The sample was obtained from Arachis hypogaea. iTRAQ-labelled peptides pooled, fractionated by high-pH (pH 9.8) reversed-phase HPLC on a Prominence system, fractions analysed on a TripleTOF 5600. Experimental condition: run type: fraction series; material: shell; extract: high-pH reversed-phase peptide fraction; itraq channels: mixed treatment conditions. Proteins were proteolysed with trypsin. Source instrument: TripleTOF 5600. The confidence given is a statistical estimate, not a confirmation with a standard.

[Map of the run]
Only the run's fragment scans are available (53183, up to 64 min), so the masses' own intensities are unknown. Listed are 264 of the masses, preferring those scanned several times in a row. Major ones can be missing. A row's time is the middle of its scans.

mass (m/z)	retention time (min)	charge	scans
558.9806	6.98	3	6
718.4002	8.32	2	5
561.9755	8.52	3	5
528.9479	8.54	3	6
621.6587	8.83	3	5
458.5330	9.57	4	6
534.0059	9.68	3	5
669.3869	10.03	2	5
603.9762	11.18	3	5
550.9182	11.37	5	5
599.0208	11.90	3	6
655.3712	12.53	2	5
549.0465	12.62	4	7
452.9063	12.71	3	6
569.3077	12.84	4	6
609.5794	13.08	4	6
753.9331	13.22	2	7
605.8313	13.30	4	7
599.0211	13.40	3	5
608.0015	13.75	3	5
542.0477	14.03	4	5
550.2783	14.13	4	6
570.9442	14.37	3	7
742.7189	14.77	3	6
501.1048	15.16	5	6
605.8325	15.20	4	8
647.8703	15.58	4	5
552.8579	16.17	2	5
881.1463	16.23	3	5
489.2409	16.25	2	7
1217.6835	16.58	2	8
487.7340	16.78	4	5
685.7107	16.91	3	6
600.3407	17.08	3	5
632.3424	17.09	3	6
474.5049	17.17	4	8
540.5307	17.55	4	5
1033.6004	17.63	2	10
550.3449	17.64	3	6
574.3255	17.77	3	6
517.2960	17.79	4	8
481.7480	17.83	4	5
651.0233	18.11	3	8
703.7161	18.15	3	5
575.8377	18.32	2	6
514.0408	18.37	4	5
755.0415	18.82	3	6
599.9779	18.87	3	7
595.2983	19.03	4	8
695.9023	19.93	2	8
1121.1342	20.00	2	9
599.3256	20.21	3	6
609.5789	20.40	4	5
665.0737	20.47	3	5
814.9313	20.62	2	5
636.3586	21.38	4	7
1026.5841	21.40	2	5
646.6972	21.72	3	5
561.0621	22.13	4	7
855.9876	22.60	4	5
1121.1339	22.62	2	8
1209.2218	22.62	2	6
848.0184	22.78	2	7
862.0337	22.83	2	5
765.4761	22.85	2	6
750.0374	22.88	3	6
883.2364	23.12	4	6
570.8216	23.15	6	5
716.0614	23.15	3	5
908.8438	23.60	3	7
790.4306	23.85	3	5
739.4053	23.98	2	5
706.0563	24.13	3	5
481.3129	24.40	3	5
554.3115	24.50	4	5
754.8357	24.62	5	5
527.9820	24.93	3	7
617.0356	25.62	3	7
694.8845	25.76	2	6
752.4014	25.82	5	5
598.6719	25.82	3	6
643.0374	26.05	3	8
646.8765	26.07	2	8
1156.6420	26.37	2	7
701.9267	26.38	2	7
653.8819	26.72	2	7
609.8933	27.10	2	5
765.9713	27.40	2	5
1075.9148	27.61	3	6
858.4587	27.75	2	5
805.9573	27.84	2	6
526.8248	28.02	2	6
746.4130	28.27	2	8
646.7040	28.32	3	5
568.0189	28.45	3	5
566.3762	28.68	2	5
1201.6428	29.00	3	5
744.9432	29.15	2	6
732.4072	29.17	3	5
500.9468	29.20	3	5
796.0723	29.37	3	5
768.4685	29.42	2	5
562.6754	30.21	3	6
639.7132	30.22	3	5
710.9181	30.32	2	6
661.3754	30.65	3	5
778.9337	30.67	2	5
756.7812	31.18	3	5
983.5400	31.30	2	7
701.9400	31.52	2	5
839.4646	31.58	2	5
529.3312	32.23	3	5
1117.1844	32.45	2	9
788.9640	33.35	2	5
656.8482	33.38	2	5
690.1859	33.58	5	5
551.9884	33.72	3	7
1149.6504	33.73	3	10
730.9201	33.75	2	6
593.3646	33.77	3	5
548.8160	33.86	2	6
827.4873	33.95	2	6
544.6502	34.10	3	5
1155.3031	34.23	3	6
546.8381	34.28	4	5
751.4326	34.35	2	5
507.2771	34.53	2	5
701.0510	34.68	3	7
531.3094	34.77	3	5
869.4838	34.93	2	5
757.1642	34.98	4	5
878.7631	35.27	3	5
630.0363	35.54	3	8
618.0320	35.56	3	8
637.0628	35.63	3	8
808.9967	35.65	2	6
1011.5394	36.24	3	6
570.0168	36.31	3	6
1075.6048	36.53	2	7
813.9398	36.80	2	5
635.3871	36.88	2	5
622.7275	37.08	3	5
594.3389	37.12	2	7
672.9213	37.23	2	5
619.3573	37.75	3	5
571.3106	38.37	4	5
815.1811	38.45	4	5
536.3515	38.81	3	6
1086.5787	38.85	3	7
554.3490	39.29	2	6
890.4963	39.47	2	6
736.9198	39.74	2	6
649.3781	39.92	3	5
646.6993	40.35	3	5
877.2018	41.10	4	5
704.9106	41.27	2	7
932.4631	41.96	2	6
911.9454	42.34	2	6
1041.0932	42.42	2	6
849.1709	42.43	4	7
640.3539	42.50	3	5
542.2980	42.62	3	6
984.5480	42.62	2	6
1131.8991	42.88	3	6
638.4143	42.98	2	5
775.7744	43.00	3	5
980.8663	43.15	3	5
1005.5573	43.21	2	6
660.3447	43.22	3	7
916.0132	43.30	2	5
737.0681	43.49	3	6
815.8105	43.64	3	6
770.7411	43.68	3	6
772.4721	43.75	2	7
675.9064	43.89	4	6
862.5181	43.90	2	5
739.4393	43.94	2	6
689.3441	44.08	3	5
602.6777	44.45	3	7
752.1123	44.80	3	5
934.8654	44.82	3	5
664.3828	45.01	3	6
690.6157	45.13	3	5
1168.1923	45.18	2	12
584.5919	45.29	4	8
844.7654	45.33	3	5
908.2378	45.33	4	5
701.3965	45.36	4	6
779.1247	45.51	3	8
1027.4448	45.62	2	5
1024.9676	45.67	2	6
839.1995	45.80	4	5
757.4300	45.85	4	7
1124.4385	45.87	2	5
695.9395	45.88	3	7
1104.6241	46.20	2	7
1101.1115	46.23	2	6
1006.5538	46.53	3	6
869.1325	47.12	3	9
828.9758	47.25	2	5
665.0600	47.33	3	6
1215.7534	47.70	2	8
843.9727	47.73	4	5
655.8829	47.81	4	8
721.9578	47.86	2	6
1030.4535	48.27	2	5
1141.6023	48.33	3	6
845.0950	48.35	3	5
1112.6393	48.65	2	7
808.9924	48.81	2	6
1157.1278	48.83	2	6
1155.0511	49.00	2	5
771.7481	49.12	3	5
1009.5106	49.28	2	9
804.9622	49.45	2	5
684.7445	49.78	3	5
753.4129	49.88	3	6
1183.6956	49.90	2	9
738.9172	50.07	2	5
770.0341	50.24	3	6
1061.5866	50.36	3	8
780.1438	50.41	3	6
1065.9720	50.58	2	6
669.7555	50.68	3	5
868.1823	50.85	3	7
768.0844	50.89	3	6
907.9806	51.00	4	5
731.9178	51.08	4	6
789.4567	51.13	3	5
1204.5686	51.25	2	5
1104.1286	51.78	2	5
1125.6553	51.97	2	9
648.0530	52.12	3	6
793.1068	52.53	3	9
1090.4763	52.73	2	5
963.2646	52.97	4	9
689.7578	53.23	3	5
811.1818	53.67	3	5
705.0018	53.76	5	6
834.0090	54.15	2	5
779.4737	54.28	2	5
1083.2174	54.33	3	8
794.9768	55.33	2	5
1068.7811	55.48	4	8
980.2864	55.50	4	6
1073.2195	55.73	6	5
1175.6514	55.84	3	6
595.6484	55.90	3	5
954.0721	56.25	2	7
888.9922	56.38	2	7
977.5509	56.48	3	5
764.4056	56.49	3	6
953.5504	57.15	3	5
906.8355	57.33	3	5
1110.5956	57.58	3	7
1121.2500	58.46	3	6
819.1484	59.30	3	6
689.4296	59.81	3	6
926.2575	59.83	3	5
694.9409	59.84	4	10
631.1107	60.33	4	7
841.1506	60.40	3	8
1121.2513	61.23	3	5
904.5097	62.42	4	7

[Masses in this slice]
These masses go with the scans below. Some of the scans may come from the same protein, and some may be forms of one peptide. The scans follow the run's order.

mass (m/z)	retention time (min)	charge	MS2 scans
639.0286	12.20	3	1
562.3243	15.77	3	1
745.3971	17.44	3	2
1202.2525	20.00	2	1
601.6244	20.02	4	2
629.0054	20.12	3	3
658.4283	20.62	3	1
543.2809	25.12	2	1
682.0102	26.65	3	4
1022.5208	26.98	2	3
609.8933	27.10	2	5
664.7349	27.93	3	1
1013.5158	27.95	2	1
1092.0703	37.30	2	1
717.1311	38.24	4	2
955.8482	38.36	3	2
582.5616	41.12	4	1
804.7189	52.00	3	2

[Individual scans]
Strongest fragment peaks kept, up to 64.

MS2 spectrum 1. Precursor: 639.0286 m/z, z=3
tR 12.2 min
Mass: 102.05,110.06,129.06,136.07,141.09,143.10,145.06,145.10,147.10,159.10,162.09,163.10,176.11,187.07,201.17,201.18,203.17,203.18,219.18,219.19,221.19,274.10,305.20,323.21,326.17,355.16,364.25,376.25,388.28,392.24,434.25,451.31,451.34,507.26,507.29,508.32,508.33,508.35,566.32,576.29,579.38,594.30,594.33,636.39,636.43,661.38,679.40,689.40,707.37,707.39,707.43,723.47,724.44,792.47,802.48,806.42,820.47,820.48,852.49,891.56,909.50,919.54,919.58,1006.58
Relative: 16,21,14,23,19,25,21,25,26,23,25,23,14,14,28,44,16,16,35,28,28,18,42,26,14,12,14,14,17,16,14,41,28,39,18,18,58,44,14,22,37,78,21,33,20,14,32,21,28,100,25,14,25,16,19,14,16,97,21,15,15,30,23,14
Putative IDs: {"[iTRAQ8plex]-SN[Deamidated]SILVSGESGAGK[iTRAQ8plex]": 0.99}
Protein: Uncharacterized protein (Ahy_Scaffold9g108574, A0A444WN32)
Annotated peaks:
274.10  int(SGE)
364.25  a1
392.24  b1
451.31  y1
507.26  b2
508.33  y2
566.32  a3
576.29  b3-H2O
579.38  y3
594.30  b3
636.39  y4
661.38  y11++
707.39  b4
792.47  a5
820.47  b5
909.50  y7
919.54  b6
1006.58  b7

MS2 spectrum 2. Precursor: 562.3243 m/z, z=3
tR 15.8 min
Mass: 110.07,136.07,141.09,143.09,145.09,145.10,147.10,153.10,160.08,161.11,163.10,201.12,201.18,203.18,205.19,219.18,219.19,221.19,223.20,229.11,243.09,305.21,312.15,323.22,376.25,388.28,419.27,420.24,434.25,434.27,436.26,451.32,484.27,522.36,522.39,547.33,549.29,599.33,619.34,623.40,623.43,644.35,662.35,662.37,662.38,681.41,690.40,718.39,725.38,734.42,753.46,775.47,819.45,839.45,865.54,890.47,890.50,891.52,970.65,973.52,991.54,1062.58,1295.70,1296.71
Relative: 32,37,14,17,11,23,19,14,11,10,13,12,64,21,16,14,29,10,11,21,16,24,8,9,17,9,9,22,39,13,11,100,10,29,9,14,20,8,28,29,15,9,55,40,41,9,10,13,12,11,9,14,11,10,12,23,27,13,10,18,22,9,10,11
Putative IDs: {"[iTRAQ8plex]-ELDLDTATAK[iTRAQ8plex]": 0.99}
Protein: Alpha-L-fucosidase (Ahy_A09g042192, A0A445BF30)
Annotated peaks:
434.25  b1
451.32  y1
522.36  y2
547.33  b2
623.40  y3
644.35  b3-H2O
662.37  b3
890.47  b5
973.52  b6-H2O
991.54  b6
1062.58  b7

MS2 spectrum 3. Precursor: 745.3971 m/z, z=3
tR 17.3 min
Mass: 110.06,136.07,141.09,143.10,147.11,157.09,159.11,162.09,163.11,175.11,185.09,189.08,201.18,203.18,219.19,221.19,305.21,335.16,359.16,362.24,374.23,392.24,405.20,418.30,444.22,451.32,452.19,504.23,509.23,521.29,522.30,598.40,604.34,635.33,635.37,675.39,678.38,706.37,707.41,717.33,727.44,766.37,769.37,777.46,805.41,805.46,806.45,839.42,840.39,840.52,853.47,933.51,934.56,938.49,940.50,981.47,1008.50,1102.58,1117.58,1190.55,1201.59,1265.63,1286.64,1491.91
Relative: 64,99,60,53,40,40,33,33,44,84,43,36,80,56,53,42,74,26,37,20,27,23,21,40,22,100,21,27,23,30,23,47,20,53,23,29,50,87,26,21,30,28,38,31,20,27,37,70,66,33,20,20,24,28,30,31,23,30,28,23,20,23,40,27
Putative IDs: {"[iTRAQ8plex]-SENAVQANM[Oxidation]ELEFK[iTRAQ8plex]": 0.99}
Protein: aconitate hydratase (Ahy_A08g039624, A0A445BWT0)
Annotated peaks:
392.24  b1
451.32  y1
521.29  b2
598.40  y2
635.33  b3
678.38  a4
706.37  b4
727.44  y3
840.52  y4
933.51  b6
1117.58  prec++
1265.63  b9

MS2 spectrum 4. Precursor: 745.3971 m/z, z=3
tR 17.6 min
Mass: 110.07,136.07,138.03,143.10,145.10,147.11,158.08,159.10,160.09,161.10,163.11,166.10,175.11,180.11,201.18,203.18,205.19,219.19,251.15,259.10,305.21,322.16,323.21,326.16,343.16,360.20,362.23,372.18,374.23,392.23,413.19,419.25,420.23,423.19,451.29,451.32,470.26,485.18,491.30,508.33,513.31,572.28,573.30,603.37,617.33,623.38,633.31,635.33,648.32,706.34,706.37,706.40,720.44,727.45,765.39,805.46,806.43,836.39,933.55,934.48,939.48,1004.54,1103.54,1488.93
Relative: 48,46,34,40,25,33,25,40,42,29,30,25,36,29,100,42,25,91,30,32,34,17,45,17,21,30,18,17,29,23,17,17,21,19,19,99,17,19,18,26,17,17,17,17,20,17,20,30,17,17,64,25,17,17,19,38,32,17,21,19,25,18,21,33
Same precursor as scan 3 and at about the same time. Shared peaks include that scan's b3, b4 and y1.
Putative IDs: {"[iTRAQ8plex]-SENAVQANM[Oxidation]ELEFK[iTRAQ8plex]": 0.90}
Protein: aconitate hydratase (Ahy_A08g039624, A0A445BWT0)
Annotated peaks:
451.32  y1
617.33  b3-H2O
635.33  b3
706.37  b4
1004.54  b7

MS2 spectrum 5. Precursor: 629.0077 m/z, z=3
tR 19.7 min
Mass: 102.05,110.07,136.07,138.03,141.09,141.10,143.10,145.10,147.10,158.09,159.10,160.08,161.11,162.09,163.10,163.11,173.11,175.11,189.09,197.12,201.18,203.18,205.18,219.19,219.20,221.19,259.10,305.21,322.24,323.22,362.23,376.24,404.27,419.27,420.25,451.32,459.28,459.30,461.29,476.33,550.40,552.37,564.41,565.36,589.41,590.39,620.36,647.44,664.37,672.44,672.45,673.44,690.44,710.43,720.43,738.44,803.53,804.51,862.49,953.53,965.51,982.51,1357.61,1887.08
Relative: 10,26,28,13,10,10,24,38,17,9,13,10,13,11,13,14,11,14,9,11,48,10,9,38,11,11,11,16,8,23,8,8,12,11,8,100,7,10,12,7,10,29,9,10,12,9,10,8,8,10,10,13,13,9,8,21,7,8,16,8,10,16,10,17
Putative IDs: not identified

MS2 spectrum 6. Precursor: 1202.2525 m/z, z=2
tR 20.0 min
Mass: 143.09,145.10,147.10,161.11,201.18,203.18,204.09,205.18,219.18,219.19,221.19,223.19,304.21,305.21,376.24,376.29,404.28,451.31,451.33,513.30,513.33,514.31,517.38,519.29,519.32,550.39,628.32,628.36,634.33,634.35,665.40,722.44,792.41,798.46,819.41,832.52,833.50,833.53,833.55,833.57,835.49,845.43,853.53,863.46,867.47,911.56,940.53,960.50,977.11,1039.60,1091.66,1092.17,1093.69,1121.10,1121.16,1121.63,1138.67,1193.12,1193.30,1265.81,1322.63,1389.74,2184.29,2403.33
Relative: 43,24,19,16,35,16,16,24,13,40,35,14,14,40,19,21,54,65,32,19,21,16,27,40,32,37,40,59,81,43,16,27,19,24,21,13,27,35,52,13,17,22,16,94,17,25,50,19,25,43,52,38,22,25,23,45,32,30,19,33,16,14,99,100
Putative IDs: {"[iTRAQ8plex]-AHDLGLQVK[iTRAQ8plex]PWVK[iTRAQ8plex]": 0.90}
Protein: aconitate hydratase (Ahy_A08g039624, A0A445BWT0)
Annotated peaks:
451.31  y1
550.39  y2
798.46  b5
833.53  y4
1039.60  b7
1121.63  b8-NH3
1138.67  b8
1265.81  y5

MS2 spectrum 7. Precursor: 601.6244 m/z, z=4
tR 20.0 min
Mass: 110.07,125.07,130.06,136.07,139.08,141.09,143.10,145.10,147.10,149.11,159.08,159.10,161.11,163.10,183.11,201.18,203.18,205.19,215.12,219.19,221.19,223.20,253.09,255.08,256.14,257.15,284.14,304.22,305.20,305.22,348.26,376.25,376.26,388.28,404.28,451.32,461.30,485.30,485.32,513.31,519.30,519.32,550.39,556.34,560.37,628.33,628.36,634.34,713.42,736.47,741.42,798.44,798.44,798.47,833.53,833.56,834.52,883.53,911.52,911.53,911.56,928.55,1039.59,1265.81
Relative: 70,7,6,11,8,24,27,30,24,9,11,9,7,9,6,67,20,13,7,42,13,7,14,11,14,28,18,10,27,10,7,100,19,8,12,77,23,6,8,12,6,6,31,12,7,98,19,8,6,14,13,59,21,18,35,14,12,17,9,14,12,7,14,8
The same neutral mass as scan 6, at another charge and at about the same time. Shared peaks include scan 6's b7, y1, y2, y4 and y5.
Putative IDs: {"[iTRAQ8plex]-AHDLGLQVK[iTRAQ8plex]PWVK[iTRAQ8plex]": 0.99}
Protein: aconitate hydratase (Ahy_A08g039624, A0A445BWT0)
Annotated peaks:
257.15  b2++
348.26  a1
376.25  b1
451.32  y1
485.32  a2
513.31  b2
550.39  y2
628.33  b3
713.42  a4
736.47  y3
741.42  b4
798.44  b5
833.53  y4
834.52  b10++
883.53  a6
911.53  b6
1039.59  b7
1265.81  y5

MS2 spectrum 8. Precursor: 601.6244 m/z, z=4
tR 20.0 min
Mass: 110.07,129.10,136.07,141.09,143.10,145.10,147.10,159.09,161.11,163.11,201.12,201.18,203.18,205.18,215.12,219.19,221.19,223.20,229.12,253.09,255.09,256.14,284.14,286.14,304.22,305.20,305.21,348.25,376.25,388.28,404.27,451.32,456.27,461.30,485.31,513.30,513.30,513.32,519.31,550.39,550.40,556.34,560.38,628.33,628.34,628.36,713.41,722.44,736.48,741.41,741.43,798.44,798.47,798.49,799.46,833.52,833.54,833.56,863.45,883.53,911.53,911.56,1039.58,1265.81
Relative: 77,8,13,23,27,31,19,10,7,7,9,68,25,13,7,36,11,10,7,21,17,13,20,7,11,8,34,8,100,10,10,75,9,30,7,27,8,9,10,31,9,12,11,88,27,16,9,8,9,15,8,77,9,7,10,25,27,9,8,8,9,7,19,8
Same precursor as scan 7 and at about the same time. The peaks in common include that scan's b4, b5, b6, b7, y1, y2, y4 and y5.
Putative IDs: {"[iTRAQ8plex]-AHDLGLQVK[iTRAQ8plex]PWVK[iTRAQ8plex]": 0.99}
Protein: aconitate hydratase (Ahy_A08g039624, A0A445BWT0)
Annotated peaks:
376.25  b1
451.32  y1
456.27  b6++
485.31  a2
513.30  b2
550.39  y2
628.34  b3
741.43  b4
798.44  b5
833.52  y4
883.53  a6
911.53  b6
1039.58  b7
1265.81  y5

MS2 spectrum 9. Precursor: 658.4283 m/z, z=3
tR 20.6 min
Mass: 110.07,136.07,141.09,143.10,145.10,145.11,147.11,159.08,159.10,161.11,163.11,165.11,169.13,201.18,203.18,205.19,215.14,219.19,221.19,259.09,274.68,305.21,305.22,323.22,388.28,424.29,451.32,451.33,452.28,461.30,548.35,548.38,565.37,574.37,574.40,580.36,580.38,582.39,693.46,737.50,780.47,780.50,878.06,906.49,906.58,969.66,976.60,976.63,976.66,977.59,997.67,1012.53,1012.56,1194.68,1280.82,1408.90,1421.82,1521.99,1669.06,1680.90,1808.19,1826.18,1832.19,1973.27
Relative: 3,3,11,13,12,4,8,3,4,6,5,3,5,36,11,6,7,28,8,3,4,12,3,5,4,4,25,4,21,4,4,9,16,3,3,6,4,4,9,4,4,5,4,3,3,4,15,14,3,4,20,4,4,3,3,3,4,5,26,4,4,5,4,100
Putative IDs: {"[iTRAQ8plex]-FLK[iTRAQ8plex]PVSIEK[iTRAQ8plex]": 0.99}
Protein: Dipeptidylpeptidase IV N-terminal domain-containing protein (Ahy_A08g038268, A0A445BT13)
Annotated peaks:
424.29  a1
451.32  y1
452.28  b1
565.37  b2
580.36  y2
780.47  y4
969.66  a3
976.60  y6
997.67  b3
1280.82  b6
1408.90  y7
1521.99  y8
1973.27  prec

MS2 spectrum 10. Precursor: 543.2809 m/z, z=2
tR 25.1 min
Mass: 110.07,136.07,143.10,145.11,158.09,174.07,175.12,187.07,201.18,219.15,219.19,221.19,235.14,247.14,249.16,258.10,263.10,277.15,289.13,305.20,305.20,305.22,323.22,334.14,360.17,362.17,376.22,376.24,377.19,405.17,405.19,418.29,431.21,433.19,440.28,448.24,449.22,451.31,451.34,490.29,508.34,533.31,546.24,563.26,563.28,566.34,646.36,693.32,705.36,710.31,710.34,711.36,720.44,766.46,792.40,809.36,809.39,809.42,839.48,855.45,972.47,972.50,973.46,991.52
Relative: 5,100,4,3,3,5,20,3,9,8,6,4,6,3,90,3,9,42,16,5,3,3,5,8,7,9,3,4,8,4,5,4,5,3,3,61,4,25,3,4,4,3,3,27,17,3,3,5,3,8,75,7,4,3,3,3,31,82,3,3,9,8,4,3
Putative IDs: {"LYVFDAAMR": 0.99}
Protein: aconitate hydratase (Ahy_A08g039624, A0A445BWT0)
Annotated peaks:
175.12  y1
247.14  int(VF)
249.16  a2
263.10  int(FD)
277.15  b2
289.13  y2-NH3
334.14  int(FDA)
360.17  y3-NH3
362.17  int(VFD)
376.22  b3
377.19  y3
405.17  int(FDAA)
431.21  y4-NH3
448.24  y4
546.24  y5-NH3
563.26  y5
710.34  y6
809.39  y7
972.47  y8

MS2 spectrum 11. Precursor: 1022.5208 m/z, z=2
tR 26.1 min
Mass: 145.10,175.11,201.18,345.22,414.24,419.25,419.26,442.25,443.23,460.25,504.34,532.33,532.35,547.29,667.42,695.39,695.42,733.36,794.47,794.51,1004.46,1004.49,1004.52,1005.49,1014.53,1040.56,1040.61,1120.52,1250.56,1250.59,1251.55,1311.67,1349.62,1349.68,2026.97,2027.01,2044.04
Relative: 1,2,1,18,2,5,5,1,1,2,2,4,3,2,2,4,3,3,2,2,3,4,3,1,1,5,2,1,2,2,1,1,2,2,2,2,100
Putative IDs: {"[iTRAQ8plex]-NLYVMDAAEGESN[Deamidated]GLR": 0.99}
Protein: Dipeptidylpeptidase IV N-terminal domain-containing protein (Ahy_A08g038268, A0A445BT13)
Annotated peaks:
345.22  y3
419.26  b1
443.23  y4-NH3
460.25  y4
504.34  a2
532.33  b2
547.29  y5
667.42  a3
695.39  b3
733.36  y7
794.47  b4
1004.46  y10
1040.56  b6
1250.56  y12
1311.67  b9
1349.62  y13

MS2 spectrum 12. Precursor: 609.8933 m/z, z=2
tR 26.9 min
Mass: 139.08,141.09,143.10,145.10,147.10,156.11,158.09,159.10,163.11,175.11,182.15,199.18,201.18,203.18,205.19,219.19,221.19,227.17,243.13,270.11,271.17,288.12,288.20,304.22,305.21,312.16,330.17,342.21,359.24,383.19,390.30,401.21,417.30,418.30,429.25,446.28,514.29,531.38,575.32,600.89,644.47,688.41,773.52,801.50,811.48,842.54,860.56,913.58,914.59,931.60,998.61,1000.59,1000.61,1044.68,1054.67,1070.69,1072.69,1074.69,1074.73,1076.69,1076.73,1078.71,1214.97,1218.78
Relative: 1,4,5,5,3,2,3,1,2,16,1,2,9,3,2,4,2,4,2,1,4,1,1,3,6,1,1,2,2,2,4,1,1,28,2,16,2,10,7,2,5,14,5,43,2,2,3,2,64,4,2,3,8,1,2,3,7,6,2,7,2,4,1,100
Putative IDs: {"[iTRAQ8plex]-ILLESALR": 0.50, "[iTRAQ8plex]-ILLESAIR": 0.50}
The sequence fits with Ile and with Leu.
Protein: aconitate hydratase (Ahy_A08g039624, A0A445BWT0)
Annotated peaks for the first candidate:
270.11  int(ESA-H2O)
271.17  y2-NH3
288.12  int(ESA)
288.20  y2
312.16  int(LES-H2O)
330.17  int(LES)
342.21  y3-NH3
359.24  y3
390.30  a1
418.30  b1
429.25  y4-NH3
446.28  y4
531.38  b2
575.32  y5
600.89  prec-H2O++
644.47  b3
688.41  y6
773.52  b4
801.50  y7
842.54  b5-H2O
860.56  b5
913.58  b6-H2O
931.60  b6
1044.68  b7
1218.78  prec

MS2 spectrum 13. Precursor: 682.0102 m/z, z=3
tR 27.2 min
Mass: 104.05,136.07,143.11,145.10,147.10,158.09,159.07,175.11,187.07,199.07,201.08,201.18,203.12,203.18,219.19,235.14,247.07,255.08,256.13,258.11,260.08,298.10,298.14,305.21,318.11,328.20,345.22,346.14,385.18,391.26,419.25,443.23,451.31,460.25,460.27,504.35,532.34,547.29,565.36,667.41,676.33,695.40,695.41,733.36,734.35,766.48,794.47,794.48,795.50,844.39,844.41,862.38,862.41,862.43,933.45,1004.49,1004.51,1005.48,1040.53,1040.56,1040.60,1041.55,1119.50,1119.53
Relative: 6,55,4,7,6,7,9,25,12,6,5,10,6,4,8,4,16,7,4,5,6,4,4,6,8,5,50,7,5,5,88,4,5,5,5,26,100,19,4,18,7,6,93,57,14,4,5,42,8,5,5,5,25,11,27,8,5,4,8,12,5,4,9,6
Same neutral mass as scan 11, at another charge. Recurring here: scan 11's b1, b2, b3, b4, y3, y4, y5 and y7.
Putative IDs: {"[iTRAQ8plex]-NLYVMDAAEGESN[Deamidated]GLR": 0.99}
Protein: Dipeptidylpeptidase IV N-terminal domain-containing protein (Ahy_A08g038268, A0A445BT13)
Annotated peaks:
258.11  int(DAA)
305.21  cleaved tag
318.11  int(MDA)
328.20  y3-NH3
345.22  y3
346.14  int(VMD)
391.26  a1
419.25  b1
443.23  y4-NH3
460.25  y4
504.35  a2
532.34  b2
547.29  y5
667.41  a3
676.33  y6
695.40  b3
733.36  y7
766.48  a4
794.47  b4
844.39  y8-H2O
862.38  y8
1040.53  b6
1119.50  y11

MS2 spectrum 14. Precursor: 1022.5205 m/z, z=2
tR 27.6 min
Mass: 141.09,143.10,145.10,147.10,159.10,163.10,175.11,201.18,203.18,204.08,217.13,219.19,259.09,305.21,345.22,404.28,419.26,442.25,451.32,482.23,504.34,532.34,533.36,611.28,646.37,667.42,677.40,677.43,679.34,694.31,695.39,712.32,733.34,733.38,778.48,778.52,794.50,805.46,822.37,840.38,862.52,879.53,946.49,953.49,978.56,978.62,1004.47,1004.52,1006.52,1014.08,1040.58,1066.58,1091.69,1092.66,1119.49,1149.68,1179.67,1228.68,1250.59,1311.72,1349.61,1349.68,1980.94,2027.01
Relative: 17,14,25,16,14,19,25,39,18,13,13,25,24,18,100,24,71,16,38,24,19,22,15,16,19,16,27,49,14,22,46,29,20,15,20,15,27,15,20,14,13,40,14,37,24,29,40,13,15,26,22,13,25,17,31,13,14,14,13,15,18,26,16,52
Same precursor as scan 11. Recurring here: scan 11's b1, b2, b3, y3, y10 and y13.
Putative IDs: {"[iTRAQ8plex]-NLYVMDAAEGESN[Deamidated]GLR": 0.70, "something else": 0.30}
Protein: Dipeptidylpeptidase IV N-terminal domain-containing protein (Ahy_A08g038268, A0A445BT13), if the peptide is right
Annotated peaks:
305.21  cleaved tag
345.22  y3
419.26  b1
504.34  a2
532.34  b2
677.40  b3-H2O
695.39  b3
733.34  y7
1004.47  y10
1119.49  y11
1349.61  y13

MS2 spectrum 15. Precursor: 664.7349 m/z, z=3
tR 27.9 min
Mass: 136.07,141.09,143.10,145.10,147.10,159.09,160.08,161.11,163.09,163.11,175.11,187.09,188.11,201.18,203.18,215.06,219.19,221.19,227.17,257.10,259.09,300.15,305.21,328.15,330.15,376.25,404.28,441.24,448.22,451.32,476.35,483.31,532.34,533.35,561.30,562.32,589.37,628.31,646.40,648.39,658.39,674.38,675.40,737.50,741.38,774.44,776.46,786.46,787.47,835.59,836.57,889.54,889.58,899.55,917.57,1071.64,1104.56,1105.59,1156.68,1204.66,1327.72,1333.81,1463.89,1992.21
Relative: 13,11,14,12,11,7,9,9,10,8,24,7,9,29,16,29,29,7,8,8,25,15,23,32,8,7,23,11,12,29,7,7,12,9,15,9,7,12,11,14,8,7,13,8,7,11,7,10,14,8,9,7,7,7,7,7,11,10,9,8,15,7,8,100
Putative IDs: {"[iTRAQ8plex]-K[iTRAQ8plex]VEQLQELIQR": 0.90}
Protein: Uncharacterized protein (Ahy_Scaffold9g108574, A0A444WN32)
Annotated peaks:
483.31  b3++
658.39  y5
737.50  b1
786.46  y6
836.57  b2
1463.89  b7
1992.21  prec

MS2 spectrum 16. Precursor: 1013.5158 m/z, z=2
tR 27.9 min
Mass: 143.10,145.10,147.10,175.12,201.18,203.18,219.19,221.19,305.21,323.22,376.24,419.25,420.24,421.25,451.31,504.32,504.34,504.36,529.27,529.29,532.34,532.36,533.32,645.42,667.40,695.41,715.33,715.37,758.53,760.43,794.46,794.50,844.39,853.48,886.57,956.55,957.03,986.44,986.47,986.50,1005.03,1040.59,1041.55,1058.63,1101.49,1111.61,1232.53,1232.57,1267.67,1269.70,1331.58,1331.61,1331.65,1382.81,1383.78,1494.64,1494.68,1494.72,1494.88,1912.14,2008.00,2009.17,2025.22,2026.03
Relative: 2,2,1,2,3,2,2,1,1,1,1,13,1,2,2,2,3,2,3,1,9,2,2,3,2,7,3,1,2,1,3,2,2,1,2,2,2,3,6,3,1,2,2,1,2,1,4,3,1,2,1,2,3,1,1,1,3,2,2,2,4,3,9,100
Relative to scan 13, the neutral mass is about 17.99 Da lighter. The peaks in common include that scan's b1, b2, b3 and b4. Shifted by that mass: scan 13's y8 to 844.39, y11 to 1101.49.
Putative IDs: {"[iTRAQ8plex]-NLYVMDAAEGESN[Ammonia-loss]GLR": 0.70, "something else": 0.30}
Protein: Dipeptidylpeptidase IV N-terminal domain-containing protein (Ahy_A08g038268, A0A445BT13), if the peptide is right
Annotated peaks:
419.25  b1
504.34  a2
529.27  y5
532.34  b2
667.40  a3
695.41  b3
715.33  y7
794.46  b4
844.39  y8
986.44  y10
1101.49  y11
1232.53  y12
1331.58  y13
1494.64  y14

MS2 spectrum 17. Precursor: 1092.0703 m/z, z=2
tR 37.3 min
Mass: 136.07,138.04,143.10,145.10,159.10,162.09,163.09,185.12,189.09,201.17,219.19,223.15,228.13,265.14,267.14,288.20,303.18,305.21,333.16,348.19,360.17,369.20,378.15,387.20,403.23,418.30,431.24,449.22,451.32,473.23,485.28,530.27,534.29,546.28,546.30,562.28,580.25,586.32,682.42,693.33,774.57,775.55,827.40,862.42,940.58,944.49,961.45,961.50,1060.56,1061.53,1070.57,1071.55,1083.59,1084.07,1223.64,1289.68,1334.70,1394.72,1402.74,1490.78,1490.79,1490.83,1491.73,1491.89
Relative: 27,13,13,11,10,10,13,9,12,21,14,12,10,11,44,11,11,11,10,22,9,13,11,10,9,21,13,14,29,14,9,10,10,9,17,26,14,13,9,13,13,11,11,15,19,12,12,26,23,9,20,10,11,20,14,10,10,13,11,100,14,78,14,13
Putative IDs: {"IAYVDMPGIYVVNSDGSNLR": 0.85, "something else": 0.15}
Protein: Dipeptidylpeptidase IV N-terminal domain-containing protein (Ahy_A08g038268, A0A445BT13)
Annotated peaks:
288.20  y2
348.19  b3
534.29  a5
546.30  y5
562.28  b5
693.33  b6
862.42  y8
961.45  y9
1060.56  y10
1490.78  y14

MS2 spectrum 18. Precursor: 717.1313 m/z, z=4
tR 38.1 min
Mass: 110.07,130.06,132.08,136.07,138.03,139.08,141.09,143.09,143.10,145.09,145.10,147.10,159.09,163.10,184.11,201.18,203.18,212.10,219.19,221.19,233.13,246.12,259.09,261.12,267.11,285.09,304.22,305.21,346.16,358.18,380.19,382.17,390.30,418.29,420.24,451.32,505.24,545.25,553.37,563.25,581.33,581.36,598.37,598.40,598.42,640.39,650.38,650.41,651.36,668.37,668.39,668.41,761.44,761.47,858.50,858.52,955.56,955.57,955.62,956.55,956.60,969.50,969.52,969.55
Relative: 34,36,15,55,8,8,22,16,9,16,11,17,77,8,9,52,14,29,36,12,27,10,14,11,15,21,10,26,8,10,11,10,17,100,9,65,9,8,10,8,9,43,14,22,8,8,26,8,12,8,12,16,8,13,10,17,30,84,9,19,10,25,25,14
Putative IDs: {"[iTRAQ8plex]-LYSWDPNSTYIHEPPYFK[iTRAQ8plex]": 0.99}
Protein: aconitate hydratase (Ahy_A08g039624, A0A445BWT0)
Annotated peaks:
305.21  cleaved tag
358.18  int(PPY)
380.19  int(IHE)
390.30  a1
418.29  b1
451.32  y1
505.24  int(PPYF)
553.37  a2
563.25  int(PNSTY)
581.36  b2
598.40  y2
640.39  a3
650.38  b3-H2O
668.39  b3
761.44  y3
858.50  y4
955.56  y5
969.50  b5

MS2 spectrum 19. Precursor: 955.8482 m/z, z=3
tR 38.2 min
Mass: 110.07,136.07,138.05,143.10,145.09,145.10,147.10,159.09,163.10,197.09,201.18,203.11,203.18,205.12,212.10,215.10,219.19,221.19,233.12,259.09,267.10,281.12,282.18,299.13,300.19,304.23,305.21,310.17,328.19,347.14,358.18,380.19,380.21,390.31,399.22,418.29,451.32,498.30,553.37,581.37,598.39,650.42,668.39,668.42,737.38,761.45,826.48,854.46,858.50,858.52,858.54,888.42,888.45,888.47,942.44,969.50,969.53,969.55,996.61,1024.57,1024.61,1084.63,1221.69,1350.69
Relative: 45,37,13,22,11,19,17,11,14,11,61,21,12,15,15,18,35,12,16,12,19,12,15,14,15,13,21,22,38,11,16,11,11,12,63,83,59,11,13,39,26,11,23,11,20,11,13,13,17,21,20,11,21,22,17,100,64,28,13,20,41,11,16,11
The same neutral mass as scan 18, in a different charge state and at about the same time. Shared peaks include that scan's b1, b2, b3, b5, y1, y2, y3 and y4.
Putative IDs: {"[iTRAQ8plex]-LYSWDPNSTYIHEPPYFK[iTRAQ8plex]": 0.99}
Protein: aconitate hydratase (Ahy_A08g039624, A0A445BWT0)
Annotated peaks:
281.12  int(PNS-H2O)
299.13  int(PNS)
358.18  int(PPY)
380.19  int(IHE)
390.31  a1
418.29  b1
451.32  y1
553.37  a2
581.37  b2
598.39  y2
668.39  b3
761.45  y3
826.48  a4
854.46  b4
858.50  y4
969.50  b5
1350.69  b9-H2O

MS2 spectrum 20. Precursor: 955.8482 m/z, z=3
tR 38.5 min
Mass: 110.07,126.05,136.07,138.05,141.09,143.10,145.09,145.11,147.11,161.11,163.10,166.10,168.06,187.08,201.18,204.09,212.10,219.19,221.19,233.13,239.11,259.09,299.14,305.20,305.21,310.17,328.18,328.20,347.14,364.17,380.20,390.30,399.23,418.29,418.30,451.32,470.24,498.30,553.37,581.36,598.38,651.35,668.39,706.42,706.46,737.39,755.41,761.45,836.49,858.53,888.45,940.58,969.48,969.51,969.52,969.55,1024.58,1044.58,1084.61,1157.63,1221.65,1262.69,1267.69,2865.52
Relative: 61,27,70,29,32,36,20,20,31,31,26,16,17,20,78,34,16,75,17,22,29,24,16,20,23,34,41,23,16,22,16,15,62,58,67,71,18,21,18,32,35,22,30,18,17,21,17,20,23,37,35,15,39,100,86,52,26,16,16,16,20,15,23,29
The same precursor as scan 19 and at about the same time. The peaks in common include scan 19's b1, b2, b3, b5, y1, y2 and y3.
Putative IDs: {"[iTRAQ8plex]-LYSWDPNSTYIHEPPYFK[iTRAQ8plex]": 0.99}
Protein: aconitate hydratase (Ahy_A08g039624, A0A445BWT0)
Annotated peaks:
299.14  int(PNS)
305.21  cleaved tag
390.30  a1
418.30  b1
451.32  y1
553.37  a2
581.36  b2
598.38  y2
668.39  b3
761.45  y3
969.51  b5
1084.61  y6
1221.65  y7

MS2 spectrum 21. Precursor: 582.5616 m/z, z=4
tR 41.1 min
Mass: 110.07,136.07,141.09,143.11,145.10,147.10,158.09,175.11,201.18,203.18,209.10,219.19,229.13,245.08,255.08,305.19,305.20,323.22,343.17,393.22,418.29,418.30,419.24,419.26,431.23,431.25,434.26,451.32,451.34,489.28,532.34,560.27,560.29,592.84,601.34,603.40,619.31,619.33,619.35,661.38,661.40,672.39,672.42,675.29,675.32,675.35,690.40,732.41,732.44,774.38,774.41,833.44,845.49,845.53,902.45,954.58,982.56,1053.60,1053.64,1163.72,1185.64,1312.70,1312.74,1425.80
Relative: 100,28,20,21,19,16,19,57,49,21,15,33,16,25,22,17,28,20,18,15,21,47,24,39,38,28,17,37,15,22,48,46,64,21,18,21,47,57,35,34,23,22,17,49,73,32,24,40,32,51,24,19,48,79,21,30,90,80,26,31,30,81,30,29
Putative IDs: {"[iTRAQ8plex]-LQDALHAMQIQVDEANAR": 0.99}
Protein: Uncharacterized protein (Ahy_Scaffold9g108574, A0A444WN32)
Annotated peaks:
229.13  y2-NH3
343.17  y3-NH3
393.22  int(ALHA)
418.30  b1
431.23  y4
560.27  y5
661.38  b3
675.29  y6
732.41  b4
774.38  y7
845.49  b5
902.45  y8
982.56  b6
1053.60  b7
1312.70  b9
1425.80  b10

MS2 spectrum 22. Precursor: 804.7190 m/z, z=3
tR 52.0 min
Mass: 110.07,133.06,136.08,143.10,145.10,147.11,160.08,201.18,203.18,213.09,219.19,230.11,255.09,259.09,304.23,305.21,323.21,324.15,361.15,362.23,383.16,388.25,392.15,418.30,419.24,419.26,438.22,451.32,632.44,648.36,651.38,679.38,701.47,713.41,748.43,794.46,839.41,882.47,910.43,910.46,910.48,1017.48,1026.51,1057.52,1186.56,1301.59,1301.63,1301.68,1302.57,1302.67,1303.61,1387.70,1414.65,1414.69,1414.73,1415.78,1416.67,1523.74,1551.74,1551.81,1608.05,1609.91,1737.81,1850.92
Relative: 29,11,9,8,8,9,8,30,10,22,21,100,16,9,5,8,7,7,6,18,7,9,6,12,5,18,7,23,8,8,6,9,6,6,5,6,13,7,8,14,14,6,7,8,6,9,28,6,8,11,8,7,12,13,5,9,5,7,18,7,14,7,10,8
Putative IDs: {"[iTRAQ8plex]-GGPYC[Carbamidomethyl]AFEDLHWLSNMPN": 0.99}
Protein: Dipeptidylpeptidase IV N-terminal domain-containing protein (Ahy_A08g038268, A0A445BT13)
Annotated peaks:
136.08  Imm-Y
213.09  y2-NH3
230.11  y2
361.15  y3
362.23  b1
392.15  int(FED)
419.26  b2
679.38  b4
839.41  b5
910.43  b6
1017.48  b15-H2O++
1026.51  b15++
1057.52  b7
1186.56  b8
1301.59  b9
1414.65  b10
1523.74  a11
1551.74  b11
1737.81  b12
1850.92  b13

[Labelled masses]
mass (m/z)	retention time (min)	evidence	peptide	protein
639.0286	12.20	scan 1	[iTRAQ8plex]-SN[Deamidated]SILVSGESGAGK[iTRAQ8plex]	Uncharacterized protein (A0A444WN32)
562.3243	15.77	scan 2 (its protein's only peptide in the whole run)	[iTRAQ8plex]-ELDLDTATAK[iTRAQ8plex]	Alpha-L-fucosidase (A0A445BF30) (rests on one peptide)
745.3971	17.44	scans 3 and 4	[iTRAQ8plex]-SENAVQANM[Oxidation]ELEFK[iTRAQ8plex]	aconitate hydratase (A0A445BWT0)
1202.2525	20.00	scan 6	[iTRAQ8plex]-AHDLGLQVK[iTRAQ8plex]PWVK[iTRAQ8plex]	aconitate hydratase (A0A445BWT0)
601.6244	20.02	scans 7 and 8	[iTRAQ8plex]-AHDLGLQVK[iTRAQ8plex]PWVK[iTRAQ8plex]	aconitate hydratase (A0A445BWT0)
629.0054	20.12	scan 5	unassigned	-
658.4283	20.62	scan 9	[iTRAQ8plex]-FLK[iTRAQ8plex]PVSIEK[iTRAQ8plex]	Dipeptidylpeptidase IV N-terminal domain-containing protein (A0A445BT13)
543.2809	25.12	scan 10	LYVFDAAMR	aconitate hydratase (A0A445BWT0)
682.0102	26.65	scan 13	[iTRAQ8plex]-NLYVMDAAEGESN[Deamidated]GLR	Dipeptidylpeptidase IV N-terminal domain-containing protein (A0A445BT13)
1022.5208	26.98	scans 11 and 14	[iTRAQ8plex]-NLYVMDAAEGESN[Deamidated]GLR	Dipeptidylpeptidase IV N-terminal domain-containing protein (A0A445BT13)
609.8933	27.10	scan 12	[iTRAQ8plex]-ILLESALR (I or L uncertain)	aconitate hydratase (A0A445BWT0)
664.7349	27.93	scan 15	[iTRAQ8plex]-K[iTRAQ8plex]VEQLQELIQR	Uncharacterized protein (A0A444WN32)
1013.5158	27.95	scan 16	[iTRAQ8plex]-NLYVMDAAEGESN[Ammonia-loss]GLR (uncertain)	Dipeptidylpeptidase IV N-terminal domain-containing protein (A0A445BT13), if the peptide is right
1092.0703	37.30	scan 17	IAYVDMPGIYVVNSDGSNLR	Dipeptidylpeptidase IV N-terminal domain-containing protein (A0A445BT13)
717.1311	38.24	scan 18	[iTRAQ8plex]-LYSWDPNSTYIHEPPYFK[iTRAQ8plex]	aconitate hydratase (A0A445BWT0)
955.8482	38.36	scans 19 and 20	[iTRAQ8plex]-LYSWDPNSTYIHEPPYFK[iTRAQ8plex]	aconitate hydratase (A0A445BWT0)
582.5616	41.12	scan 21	[iTRAQ8plex]-LQDALHAMQIQVDEANAR	Uncharacterized protein (A0A444WN32)
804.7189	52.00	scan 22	[iTRAQ8plex]-GGPYC[Carbamidomethyl]AFEDLHWLSNMPN	Dipeptidylpeptidase IV N-terminal domain-containing protein (A0A445BT13)

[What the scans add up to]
- Scans 1, 15 and 21: 3 peptides of Uncharacterized protein (Ahy_Scaffold9g108574, A0A444WN32). These scans cover residues 149-162, 926-943 and 1023-1033 of its 1530 residues.
- Scans 3, 4, 6, 7, 8, 10, 12, 18, 19 and 20: 5 peptides of aconitate hydratase (Ahy_A08g039624, A0A445BWT0). These scans cover residues 138-145, 232-245, 553-565, 740-757 and 858-866 of its 1001 residues.
- Scans 9, 11, 13, 17 and 22: 4 peptides of Dipeptidylpeptidase IV N-terminal domain-containing protein (Ahy_A08g038268, A0A445BT13). These scans cover residues 420-439, 521-536, 662-670 and 673-690 of its 703 residues. Scans 14 and 16 may belong here too.